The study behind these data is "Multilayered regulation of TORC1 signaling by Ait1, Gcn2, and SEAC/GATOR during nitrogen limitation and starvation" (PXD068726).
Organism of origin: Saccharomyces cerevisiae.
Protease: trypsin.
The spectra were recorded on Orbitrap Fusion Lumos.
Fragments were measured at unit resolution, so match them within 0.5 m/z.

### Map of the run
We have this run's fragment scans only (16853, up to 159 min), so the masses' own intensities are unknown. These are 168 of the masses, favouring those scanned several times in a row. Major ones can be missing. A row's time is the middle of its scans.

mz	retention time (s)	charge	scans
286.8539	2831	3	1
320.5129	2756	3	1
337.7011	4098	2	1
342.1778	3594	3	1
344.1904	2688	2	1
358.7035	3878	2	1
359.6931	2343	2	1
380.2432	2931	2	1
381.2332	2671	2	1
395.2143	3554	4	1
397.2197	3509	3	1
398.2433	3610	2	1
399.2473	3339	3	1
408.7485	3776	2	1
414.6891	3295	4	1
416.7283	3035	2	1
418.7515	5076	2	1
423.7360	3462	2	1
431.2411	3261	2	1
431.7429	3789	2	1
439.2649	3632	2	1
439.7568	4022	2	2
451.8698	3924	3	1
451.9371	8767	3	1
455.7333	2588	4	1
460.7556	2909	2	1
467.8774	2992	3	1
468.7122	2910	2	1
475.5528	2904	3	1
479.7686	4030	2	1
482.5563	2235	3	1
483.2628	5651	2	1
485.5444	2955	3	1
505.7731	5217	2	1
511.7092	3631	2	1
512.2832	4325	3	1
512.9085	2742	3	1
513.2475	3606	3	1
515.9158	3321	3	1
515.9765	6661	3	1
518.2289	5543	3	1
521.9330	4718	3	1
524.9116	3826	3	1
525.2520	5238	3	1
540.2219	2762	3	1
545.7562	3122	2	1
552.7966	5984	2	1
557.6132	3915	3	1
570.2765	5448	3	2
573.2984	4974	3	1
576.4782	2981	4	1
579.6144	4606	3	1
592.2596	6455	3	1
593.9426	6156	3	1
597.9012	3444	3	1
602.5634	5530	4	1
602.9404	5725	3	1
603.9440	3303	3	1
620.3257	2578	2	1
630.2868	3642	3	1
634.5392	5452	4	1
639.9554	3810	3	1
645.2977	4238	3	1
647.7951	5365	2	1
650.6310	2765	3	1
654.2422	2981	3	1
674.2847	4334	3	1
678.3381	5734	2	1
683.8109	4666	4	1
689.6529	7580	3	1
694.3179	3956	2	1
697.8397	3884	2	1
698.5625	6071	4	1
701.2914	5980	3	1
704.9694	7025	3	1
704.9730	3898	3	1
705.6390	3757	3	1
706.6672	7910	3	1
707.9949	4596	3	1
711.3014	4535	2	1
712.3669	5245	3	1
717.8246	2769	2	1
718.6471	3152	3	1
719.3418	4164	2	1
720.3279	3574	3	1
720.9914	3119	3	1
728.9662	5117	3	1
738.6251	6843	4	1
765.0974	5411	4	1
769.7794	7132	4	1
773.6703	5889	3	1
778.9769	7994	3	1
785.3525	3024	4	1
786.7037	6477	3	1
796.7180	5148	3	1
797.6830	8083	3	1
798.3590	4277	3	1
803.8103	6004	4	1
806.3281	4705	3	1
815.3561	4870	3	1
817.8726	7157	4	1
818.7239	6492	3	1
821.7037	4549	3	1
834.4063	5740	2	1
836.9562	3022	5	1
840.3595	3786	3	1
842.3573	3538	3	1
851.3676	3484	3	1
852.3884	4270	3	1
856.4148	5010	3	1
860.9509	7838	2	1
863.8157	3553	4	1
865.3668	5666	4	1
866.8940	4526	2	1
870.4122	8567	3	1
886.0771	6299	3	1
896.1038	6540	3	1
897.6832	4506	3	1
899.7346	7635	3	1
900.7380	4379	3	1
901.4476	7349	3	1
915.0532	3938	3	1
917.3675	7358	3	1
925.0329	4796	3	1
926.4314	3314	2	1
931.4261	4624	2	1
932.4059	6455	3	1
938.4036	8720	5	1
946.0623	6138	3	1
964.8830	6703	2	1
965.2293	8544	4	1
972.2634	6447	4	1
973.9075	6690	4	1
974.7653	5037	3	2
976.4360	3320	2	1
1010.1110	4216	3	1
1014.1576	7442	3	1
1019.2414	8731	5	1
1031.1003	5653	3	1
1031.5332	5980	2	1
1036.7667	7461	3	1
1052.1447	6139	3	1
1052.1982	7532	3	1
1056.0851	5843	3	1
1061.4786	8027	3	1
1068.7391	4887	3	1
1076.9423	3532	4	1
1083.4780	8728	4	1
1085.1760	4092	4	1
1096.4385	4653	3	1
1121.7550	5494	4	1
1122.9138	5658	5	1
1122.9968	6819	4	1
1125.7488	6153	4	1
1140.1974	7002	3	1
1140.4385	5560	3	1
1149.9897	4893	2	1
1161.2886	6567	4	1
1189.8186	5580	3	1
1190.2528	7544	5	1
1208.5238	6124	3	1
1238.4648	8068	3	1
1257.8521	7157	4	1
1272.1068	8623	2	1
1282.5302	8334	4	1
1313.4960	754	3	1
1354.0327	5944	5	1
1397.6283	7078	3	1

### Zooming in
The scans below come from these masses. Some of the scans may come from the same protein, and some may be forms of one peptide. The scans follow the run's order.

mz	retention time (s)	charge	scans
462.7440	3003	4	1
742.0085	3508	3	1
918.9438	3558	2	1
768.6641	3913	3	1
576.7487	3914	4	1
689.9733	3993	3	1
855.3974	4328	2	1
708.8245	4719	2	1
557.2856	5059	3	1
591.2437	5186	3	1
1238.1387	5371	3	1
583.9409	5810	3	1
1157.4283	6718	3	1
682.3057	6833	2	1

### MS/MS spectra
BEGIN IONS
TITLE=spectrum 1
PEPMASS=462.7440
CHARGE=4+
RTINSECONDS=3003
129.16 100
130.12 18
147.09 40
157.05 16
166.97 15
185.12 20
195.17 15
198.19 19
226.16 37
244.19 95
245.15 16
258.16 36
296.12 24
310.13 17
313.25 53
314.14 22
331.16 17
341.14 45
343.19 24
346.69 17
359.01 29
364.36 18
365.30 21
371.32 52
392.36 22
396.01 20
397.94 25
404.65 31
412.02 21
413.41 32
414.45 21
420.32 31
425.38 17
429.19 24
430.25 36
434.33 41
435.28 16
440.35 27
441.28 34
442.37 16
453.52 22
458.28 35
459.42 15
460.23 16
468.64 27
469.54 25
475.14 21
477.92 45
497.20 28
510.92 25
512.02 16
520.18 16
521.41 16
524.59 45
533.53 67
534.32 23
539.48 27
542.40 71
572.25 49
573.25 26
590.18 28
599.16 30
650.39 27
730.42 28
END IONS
Proposed peptides: {"RTLSNTGHS[+79.9663]EIIKSPK": "likely", "RTLSNTGHSEIIKS[+79.9663]PK": "long shot"}
Localization is not certain.
Source protein: Homeobox protein YHP1 (YHP1, Q04116)
Assignments, taking the likeliest candidate: a1 at 129.16, y1 at 147.09, y2-H2O at 226.16, y2 at 244.19, b2 at 258.16, y3 at 331.16, y6++ or a3 at 343.19, b3 at 371.32, b8-H2O++ at 425.38, b8++ at 434.33, b4-NH3 or y4-H2O at 441.28, b4 at 458.28, y9-H3PO4++ at 510.92, b10-H3PO4++ at 533.53, y10-H3PO4++ at 539.48, b5 or y5 at 572.25, b7 at 730.42

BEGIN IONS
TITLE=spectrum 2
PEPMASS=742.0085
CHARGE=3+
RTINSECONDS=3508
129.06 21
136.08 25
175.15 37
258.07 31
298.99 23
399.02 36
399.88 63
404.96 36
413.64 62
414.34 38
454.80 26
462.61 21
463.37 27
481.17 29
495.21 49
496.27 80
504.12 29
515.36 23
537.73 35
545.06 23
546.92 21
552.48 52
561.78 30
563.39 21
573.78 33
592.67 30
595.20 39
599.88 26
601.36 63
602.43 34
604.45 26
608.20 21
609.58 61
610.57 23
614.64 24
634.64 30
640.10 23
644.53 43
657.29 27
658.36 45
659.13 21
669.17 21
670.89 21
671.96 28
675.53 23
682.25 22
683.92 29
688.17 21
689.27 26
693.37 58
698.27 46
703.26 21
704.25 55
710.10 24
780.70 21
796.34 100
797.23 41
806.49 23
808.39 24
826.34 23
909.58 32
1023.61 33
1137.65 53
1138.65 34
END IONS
Proposed peptides: {"RTS[+79.9663]STSSHYNNINADLHAR": "long shot", "RTSS[+79.9663]TSSHYNNINADLHAR": "long shot", "RTSST[+79.9663]SSHYNNINADLHAR": "long shot", "RTSSTSS[+79.9663]HYNNINADLHAR": "long shot"}
Localization is not certain.
Source protein: MAP kinase kinase PBS2 (PBS2, P08018), if the peptide is right
Assignments, taking the likeliest candidate: a1 at 129.06, Y immonium at 136.08, y1 at 175.15, b2 or b5-H3PO4++ at 258.07, y7++ at 399.02, b8-H3PO4++ at 413.64, b8++ at 462.61, b9-H3PO4++ or b4-NH3 at 495.21, y4 at 496.27, b5-H3PO4 at 515.36, b10-H3PO4++ at 552.48, b10++ at 601.36, b11-H3PO4++ at 609.58, b11++ at 658.36, y6 or b6-H2O at 682.25, b7-H3PO4 at 689.27, y7 at 796.34, y7 isotope at 797.23, y14++ at 806.49, b8-H3PO4 at 826.34, y8 at 909.58, y9 at 1023.61, y10 at 1137.65, y10 isotope at 1138.65

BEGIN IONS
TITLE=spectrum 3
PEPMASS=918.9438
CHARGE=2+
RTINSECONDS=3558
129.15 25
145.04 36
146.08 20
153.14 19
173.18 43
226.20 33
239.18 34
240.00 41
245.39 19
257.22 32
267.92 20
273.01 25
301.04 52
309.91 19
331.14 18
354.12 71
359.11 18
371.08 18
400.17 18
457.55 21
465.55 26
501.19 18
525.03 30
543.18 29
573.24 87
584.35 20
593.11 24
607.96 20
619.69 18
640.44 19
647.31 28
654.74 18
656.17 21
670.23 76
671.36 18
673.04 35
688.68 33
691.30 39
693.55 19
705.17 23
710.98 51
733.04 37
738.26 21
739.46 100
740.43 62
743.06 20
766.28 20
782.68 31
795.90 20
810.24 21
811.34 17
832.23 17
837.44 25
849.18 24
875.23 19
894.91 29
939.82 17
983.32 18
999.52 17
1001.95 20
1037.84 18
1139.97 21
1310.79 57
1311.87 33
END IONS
Proposed peptides: {"TAQQPQQFAPS[+79.9663]PSNKK": "very likely"}
Source protein: MAP kinase kinase PBS2 (PBS2, P08018)
Assignments: y1-H2O at 129.15, a2 at 145.04, b2 at 173.18, y2-H2O at 257.22, b3 at 301.04, y5 at 573.24, y12-H3PO4++ or y11++ at 656.17, y12++ at 705.17, y7-H3PO4 at 739.46, b7 at 782.68, y7 at 837.44, y12-H3PO4 at 1310.79

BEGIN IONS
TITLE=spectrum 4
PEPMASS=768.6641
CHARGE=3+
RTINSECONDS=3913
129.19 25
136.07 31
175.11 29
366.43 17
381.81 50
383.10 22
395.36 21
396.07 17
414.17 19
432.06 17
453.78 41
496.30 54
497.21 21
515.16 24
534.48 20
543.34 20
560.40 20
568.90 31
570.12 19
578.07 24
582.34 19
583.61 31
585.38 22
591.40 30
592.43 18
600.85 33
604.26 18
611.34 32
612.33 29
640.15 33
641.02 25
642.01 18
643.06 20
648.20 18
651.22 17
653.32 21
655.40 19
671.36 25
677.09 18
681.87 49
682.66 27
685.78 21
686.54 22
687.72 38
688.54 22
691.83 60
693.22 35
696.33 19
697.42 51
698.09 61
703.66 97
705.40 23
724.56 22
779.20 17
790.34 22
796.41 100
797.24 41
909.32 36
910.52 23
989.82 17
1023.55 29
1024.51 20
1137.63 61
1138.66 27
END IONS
Proposed peptides: {"RTSST[+79.9663]SS[+79.9663]HYNNINADLHAR": "long shot", "RTSS[+79.9663]TSS[+79.9663]HYNNINADLHAR": "long shot", "RTS[+79.9663]STSS[+79.9663]HYNNINADLHAR": "long shot", "RTSSTS[+79.9663]S[+79.9663]HYNNINADLHAR": "long shot"}
Localization is not certain.
Source protein: MAP kinase kinase PBS2 (PBS2, P08018), if the peptide is right
Assignments, taking the likeliest candidate: a1 at 129.19, Y immonium at 136.07, y1 at 175.11, y3 at 383.10, b4-H2O at 414.17, b8-H3PO4++ at 453.78, y4 at 496.30, y4 isotope at 497.21, y10-H2O++ at 560.40, y5 at 611.34, y11++ at 651.22, b11++ at 698.09, y7 at 796.41, y7 isotope at 797.24, y8 at 909.32, y8 isotope at 910.52, y9 at 1023.55, y9 isotope at 1024.51, y10 at 1137.63, y10 isotope at 1138.66

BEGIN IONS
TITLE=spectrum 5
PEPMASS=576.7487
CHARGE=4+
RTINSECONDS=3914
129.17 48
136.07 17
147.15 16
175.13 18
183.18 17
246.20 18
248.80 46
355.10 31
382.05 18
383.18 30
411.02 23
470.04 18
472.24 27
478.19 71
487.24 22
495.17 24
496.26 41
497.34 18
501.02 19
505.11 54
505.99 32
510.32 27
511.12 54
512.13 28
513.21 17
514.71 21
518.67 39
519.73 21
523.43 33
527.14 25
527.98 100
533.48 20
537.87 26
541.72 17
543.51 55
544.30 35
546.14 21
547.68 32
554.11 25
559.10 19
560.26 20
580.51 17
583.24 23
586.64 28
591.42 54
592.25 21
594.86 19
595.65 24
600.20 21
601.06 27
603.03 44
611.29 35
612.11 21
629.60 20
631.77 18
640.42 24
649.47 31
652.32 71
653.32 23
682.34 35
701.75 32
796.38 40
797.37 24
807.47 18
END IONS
Proposed peptides: {"RTSSTS[+79.9663]S[+79.9663]HYNNINADLHAR": "long shot", "RTSSTSS[+79.9663]HY[+79.9663]NNINADLHAR": "long shot", "RTSSTS[+79.9663]SHY[+79.9663]NNINADLHAR": "long shot", "RTSST[+79.9663]SS[+79.9663]HYNNINADLHAR": "long shot"}
Localization is not certain.
Source protein: MAP kinase kinase PBS2 (PBS2, P08018), if the peptide is right
Assignments, taking the likeliest candidate: a1 at 129.17, Y immonium at 136.07, y1 at 175.13, y2 at 246.20, y4++ at 248.80, y3 at 383.18, y4 at 496.26, y4 isotope at 497.34, y14+++ at 591.42, y5 at 611.29, b11-H3PO4++ at 649.47, y6 at 682.34, y7 at 796.38, y7 isotope at 797.37

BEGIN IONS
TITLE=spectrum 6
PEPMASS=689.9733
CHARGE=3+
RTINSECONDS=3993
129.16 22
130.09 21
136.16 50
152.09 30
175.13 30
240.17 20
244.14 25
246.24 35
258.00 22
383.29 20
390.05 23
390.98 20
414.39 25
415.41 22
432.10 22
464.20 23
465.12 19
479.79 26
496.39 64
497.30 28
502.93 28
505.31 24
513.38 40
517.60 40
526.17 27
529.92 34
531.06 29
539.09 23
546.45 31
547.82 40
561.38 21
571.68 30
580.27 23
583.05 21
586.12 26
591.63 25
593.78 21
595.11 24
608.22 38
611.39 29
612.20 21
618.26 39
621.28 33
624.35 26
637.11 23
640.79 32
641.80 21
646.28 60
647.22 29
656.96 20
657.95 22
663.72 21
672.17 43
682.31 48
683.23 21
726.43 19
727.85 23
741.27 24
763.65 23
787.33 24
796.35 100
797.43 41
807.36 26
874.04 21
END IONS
Proposed peptides: {"TSSTSS[+79.9663]HYNNINADLHAR": "long shot", "TSSTS[+79.9663]SHYNNINADLHAR": "long shot", "TS[+79.9663]STSSHYNNINADLHAR": "long shot", "TSS[+79.9663]TSSHYNNINADLHAR": "long shot"}
Localization is not certain.
Source protein: MAP kinase kinase PBS2 (PBS2, P08018)
Assignments, taking the likeliest candidate: Y immonium at 136.16, y1 at 175.13, y2 at 246.24, y3 at 383.29, b5 at 464.20, y4 at 496.39, y4 isotope at 497.30, b10++ at 580.27, y5 at 611.39, b11++ at 637.11, y6 at 682.31, y6 isotope at 683.23, y7 at 796.35, y7 isotope at 797.43

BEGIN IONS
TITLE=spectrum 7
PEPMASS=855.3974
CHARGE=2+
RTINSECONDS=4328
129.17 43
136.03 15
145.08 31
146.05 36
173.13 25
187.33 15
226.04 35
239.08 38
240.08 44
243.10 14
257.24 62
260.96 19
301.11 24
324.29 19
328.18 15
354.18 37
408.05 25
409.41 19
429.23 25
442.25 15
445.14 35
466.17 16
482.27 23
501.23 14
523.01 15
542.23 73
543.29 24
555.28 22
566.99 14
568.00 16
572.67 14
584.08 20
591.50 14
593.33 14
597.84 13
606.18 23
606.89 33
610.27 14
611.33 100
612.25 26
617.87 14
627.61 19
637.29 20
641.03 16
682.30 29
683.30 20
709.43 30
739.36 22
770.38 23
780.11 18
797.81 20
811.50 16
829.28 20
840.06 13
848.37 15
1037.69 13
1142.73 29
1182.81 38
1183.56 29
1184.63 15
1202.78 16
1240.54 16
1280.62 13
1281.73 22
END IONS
Proposed peptides: {"TAQQPQQFAPS[+79.9663]PSNK at M+1": "very likely"}
Source protein: MAP kinase kinase PBS2 (PBS2, P08018)
Assignments: y1-H2O at 129.17, a2 at 145.08, b2 at 173.13, y2-H2O at 243.10, b3 at 301.11, b4 at 429.23, y4 at 445.14, y6-H3PO4 at 611.33, y5 at 612.25, b6-NH3 at 637.29, y11++ at 641.03, y7-H3PO4 at 682.30, y6 at 709.43, y10 at 1183.56, y10 isotope at 1184.63, y11 at 1280.62

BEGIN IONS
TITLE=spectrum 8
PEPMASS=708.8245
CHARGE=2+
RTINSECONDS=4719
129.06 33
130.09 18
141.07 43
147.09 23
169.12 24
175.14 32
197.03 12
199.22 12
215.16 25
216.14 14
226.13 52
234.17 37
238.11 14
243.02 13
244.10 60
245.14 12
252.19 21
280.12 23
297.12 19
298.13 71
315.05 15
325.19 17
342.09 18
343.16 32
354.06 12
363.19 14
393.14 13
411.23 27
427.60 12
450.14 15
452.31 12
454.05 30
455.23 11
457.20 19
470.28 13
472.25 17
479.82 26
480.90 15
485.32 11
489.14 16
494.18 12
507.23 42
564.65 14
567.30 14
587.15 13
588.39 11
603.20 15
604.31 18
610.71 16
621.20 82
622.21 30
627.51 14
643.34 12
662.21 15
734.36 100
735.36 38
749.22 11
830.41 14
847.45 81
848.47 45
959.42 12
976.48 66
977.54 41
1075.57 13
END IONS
Proposed peptides: {"SSS[+79.9663]VEIINGSESK": "toss-up", "SS[+79.9663]SVEIINGSESK": "long shot", "S[+79.9663]SSVEIINGSESK": "long shot"}
Localization is not certain.
Source protein: Nuclear protein STH1/NPS1 (STH1, P32597)
Assignments, taking the likeliest candidate: y1-H2O at 129.06, y1 or a2 at 147.09, b2 at 175.14, y2 at 234.17, b3-H3PO4 at 244.10, b3 at 342.09, b4-H3PO4 at 343.16, y3 at 363.19, y4 at 450.14, b5-H3PO4 at 472.25, y5 at 507.23, y6 at 621.20, y6 isotope at 622.21, y7 at 734.36, y7 isotope at 735.36, y8-NH3 at 830.41, y8 at 847.45, y8 isotope at 848.47, y9-NH3 at 959.42, y9 at 976.48, y9 isotope at 977.54, y10 at 1075.57

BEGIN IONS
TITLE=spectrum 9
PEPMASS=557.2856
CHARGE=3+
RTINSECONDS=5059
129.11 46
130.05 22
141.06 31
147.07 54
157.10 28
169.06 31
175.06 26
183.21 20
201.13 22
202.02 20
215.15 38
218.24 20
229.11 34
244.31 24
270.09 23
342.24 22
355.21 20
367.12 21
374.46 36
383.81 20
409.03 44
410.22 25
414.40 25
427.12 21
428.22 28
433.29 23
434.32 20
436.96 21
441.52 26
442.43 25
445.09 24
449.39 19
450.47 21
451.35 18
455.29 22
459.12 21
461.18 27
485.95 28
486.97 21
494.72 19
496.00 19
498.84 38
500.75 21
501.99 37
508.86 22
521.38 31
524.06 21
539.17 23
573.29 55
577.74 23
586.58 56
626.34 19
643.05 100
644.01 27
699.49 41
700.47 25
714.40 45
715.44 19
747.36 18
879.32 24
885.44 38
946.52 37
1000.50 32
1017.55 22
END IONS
Proposed peptides: {"SSILSRANS[+79.9663]SANLAAK": "toss-up", "SSILSRANSS[+79.9663]ANLAAK": "long shot", "SSILS[+79.9663]RANSSANLAAK": "long shot"}
Localization is not certain.
Source protein: ATP-dependent bile acid permease (YBT1, P32386)
Assignments, taking the likeliest candidate: y1-H2O at 129.11, y1 at 147.07, b2-H2O at 157.10, b2 at 175.06, y2-NH3 or b4++ at 201.13, y2 at 218.24, b3-H2O at 270.09, b9++ at 498.84, b11++ at 577.74, y14-H3PO4++ at 699.49

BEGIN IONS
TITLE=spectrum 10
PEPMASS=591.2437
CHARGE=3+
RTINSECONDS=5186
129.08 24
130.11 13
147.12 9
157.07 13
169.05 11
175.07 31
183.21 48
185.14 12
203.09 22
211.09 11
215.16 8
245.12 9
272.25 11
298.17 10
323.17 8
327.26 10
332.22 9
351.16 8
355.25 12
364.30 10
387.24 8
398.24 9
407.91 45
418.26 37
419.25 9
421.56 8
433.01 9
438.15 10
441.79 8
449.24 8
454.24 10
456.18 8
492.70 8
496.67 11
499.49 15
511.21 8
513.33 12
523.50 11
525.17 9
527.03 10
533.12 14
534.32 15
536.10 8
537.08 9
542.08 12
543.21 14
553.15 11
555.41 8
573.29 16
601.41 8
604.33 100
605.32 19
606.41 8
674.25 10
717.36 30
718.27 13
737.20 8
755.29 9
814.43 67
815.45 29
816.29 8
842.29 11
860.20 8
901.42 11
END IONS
Proposed peptides: {"DSSDEASVS[+79.9663]PIADNER": "toss-up", "DSSDEAS[+79.9663]VSPIADNER": "long shot"}
Localization is not certain.
Source protein: Vacuolar protein 8 (VAC8, P39968)
Assignments, taking the likeliest candidate: y1 or a2 at 175.07, b2 at 203.09, y7++ at 407.91, y3 at 418.26, y3 isotope at 419.25, y4 at 533.12, b5 at 534.32, b11-H3PO4++ at 536.10, y5 at 604.33, b7-H2O at 674.25, y6 at 717.36, y6 isotope at 718.27, y7 at 814.43, y7 isotope at 815.45

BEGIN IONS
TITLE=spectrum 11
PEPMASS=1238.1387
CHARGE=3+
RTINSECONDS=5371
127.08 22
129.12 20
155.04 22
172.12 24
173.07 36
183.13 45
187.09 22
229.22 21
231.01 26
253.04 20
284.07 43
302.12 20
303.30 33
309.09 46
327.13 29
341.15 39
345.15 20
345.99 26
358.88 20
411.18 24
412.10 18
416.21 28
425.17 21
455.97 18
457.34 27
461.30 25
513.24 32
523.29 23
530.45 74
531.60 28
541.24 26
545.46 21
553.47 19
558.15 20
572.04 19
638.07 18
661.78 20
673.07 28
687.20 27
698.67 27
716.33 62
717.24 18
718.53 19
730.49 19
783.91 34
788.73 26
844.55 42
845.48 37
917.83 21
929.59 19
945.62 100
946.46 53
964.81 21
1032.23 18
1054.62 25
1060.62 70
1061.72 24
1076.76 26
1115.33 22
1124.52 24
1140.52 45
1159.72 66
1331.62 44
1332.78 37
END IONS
Proposed peptides: {"EAGNGEDADDNEDDDDDDDDEDGDVDTQWNLRK": "very likely"}
Source protein: Importin subunit beta-2 (KAP104, P38217)
Assignments: y1-H2O at 129.12, a2 at 173.07, b2-H2O at 183.13, y2 at 303.30, y5++ at 358.88, b5-H2O at 411.18, y3 at 416.21, y4 at 530.45, y4 isotope at 531.60, b6-NH3 at 541.24, b6 at 558.15, y10++ at 638.07, y5 or a8 at 716.33, y6 at 844.55, y7 at 945.62, y7 isotope at 946.46, y8 at 1060.62, y8 isotope at 1061.72, y19-H2O++ at 1124.52, y9 at 1159.72, y11 at 1331.62, y11 isotope at 1332.78

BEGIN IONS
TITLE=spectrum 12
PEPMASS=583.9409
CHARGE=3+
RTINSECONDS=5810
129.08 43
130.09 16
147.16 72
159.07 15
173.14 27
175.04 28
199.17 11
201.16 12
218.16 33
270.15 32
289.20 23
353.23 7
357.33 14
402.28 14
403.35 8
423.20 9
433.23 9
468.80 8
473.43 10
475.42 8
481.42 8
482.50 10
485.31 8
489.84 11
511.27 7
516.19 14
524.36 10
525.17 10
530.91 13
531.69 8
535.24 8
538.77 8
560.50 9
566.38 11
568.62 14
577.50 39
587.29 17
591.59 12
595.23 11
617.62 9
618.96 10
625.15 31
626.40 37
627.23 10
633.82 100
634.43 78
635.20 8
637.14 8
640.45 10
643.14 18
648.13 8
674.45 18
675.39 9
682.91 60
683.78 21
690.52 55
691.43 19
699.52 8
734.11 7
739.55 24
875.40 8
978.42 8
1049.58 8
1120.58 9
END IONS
Proposed peptides: {"SSILS[+79.9663]RANS[+79.9663]SANLAAK": "likely", "SSILSRANS[+79.9663]S[+79.9663]ANLAAK": "long shot"}
Localization is not certain.
Source protein: ATP-dependent bile acid permease (YBT1, P32386), if the peptide is right
Assignments, taking the likeliest candidate: y1-H2O at 129.08, y1 at 147.16, b2 at 175.04, y2-NH3 or b4++ at 201.16, y2 at 218.16, b3-H2O at 270.15, y3 at 289.20, y4 at 402.28, b9-H3PO4++ at 489.84, y5 at 516.19, b9++ at 538.77, y6 at 587.29, b11++ at 617.62, b6-H3PO4 or y12-H3PO4++ at 626.40, y7 at 674.45, y14-H3PO4++ at 739.55, b9-H3PO4 at 978.42

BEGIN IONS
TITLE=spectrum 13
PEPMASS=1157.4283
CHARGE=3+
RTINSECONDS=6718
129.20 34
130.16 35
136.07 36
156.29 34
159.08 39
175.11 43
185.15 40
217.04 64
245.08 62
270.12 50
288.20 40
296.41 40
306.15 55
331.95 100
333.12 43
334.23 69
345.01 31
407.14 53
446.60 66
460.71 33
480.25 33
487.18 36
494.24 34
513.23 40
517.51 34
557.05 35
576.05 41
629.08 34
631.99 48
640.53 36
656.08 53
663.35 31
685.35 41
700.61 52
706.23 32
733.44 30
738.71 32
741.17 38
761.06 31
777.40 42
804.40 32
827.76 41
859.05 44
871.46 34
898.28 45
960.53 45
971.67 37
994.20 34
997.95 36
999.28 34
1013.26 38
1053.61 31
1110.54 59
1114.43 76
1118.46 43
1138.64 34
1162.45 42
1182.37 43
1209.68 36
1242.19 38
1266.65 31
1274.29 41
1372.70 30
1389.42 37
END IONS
Proposed peptides: {"M[+15.9949]WLEQHPDGVTNEYQGPRS[+79.9663]DDEDDEDS[+79.9663]E at M+1": "long shot", "M[+15.9949]WLEQHPDGVTNEY[+79.9663]QGPRSDDEDDEDS[+79.9663]E at M+1": "long shot", "M[+15.9949]WLEQHPDGVTNEY[+79.9663]QGPRS[+79.9663]DDEDDEDSE at M+1": "long shot", "M[+15.9949]WLEQHPDGVT[+79.9663]NEYQGPRSDDEDDEDS[+79.9663]E at M+1": "long shot"}
Localization is not certain.
Source protein: Adenylate kinase isoenzyme 6 homolog FAP7 (FAP7, Q12055), if the peptide is right
Assignments, taking the likeliest candidate: Y immonium at 136.07, W immonium at 159.08, y2-H3PO4 at 217.04, a2 at 306.15, b2 at 334.23, b4 or y5-H3PO4 at 576.05, b13++ at 777.40, b14++ at 859.05, b8 at 1053.61, b9 at 1110.54, y21++ at 1266.65

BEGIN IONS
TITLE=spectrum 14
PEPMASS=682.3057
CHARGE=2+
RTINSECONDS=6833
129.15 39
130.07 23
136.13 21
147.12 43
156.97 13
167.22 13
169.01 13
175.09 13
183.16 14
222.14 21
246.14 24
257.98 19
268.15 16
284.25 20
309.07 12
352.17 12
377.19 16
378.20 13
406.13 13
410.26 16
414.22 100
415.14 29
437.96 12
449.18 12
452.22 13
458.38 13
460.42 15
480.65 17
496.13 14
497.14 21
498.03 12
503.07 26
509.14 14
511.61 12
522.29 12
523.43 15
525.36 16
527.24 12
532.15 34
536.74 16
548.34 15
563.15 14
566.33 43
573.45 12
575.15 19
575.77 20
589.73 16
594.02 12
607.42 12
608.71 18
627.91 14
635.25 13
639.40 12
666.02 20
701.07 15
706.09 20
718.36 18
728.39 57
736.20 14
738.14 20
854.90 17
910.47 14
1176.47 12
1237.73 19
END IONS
Proposed peptides: {"SSTS[+79.9663]LS[+79.9663]NLPAVK": "long shot", "SS[+79.9663]T[+79.9663]SLSNLPAVK": "long shot", "S[+79.9663]ST[+79.9663]SLSNLPAVK": "long shot", "SS[+79.9663]TS[+79.9663]LSNLPAVK": "long shot"}
Localization is not certain.
Source protein: ATP-dependent bile acid permease (YBT1, P32386), if the peptide is right
Assignments, taking the likeliest candidate: y1-H2O at 129.15, y1 or a2 at 147.12, b2-H2O at 156.97, b2 at 175.09, y2 at 246.14, b3-H2O at 257.98, y4 at 414.22, b5-H3PO4 at 458.38, y5 at 527.24

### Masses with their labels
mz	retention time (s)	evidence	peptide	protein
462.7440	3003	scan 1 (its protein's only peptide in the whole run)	RTLSNTGHS[+79.9663]EIIKSPK (site uncertain)	YHP1 (rests on one peptide)
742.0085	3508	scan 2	RTS[+79.9663]STSSHYNNINADLHAR (only a guess)	PBS2, if the peptide is right
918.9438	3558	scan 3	TAQQPQQFAPS[+79.9663]PSNKK	PBS2
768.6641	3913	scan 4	RTSST[+79.9663]SS[+79.9663]HYNNINADLHAR (only a guess)	PBS2, if the peptide is right
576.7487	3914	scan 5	RTSSTS[+79.9663]S[+79.9663]HYNNINADLHAR (only a guess)	PBS2, if the peptide is right
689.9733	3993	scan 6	TSSTSS[+79.9663]HYNNINADLHAR (site uncertain)	PBS2
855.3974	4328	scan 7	TAQQPQQFAPS[+79.9663]PSNK at M+1	PBS2
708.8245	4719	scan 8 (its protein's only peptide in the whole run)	SSS[+79.9663]VEIINGSESK (site uncertain)	STH1 (rests on one peptide)
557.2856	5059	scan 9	SSILSRANS[+79.9663]SANLAAK (site uncertain)	YBT1
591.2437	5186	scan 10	DSSDEASVS[+79.9663]PIADNER (site uncertain)	VAC8
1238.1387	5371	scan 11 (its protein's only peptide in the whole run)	EAGNGEDADDNEDDDDDDDDEDGDVDTQWNLRK	KAP104 (rests on one peptide)
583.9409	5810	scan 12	SSILS[+79.9663]RANS[+79.9663]SANLAAK (uncertain)	YBT1, if the peptide is right
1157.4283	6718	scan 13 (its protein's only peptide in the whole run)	M[+15.9949]WLEQHPDGVTNEYQGPRS[+79.9663]DDEDDEDS[+79.9663]E at M+1 (only a guess)	FAP7, if the peptide is right (rests on one peptide)
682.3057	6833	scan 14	SSTS[+79.9663]LS[+79.9663]NLPAVK (only a guess)	YBT1, if the peptide is right

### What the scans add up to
- Scans 3, 6 and 7: 3 peptides of MAP kinase kinase PBS2 (PBS2, P08018). These scans cover residues 36-53 and 238-253 of its 668 residues. Scans 2, 4 and 5 may belong here too.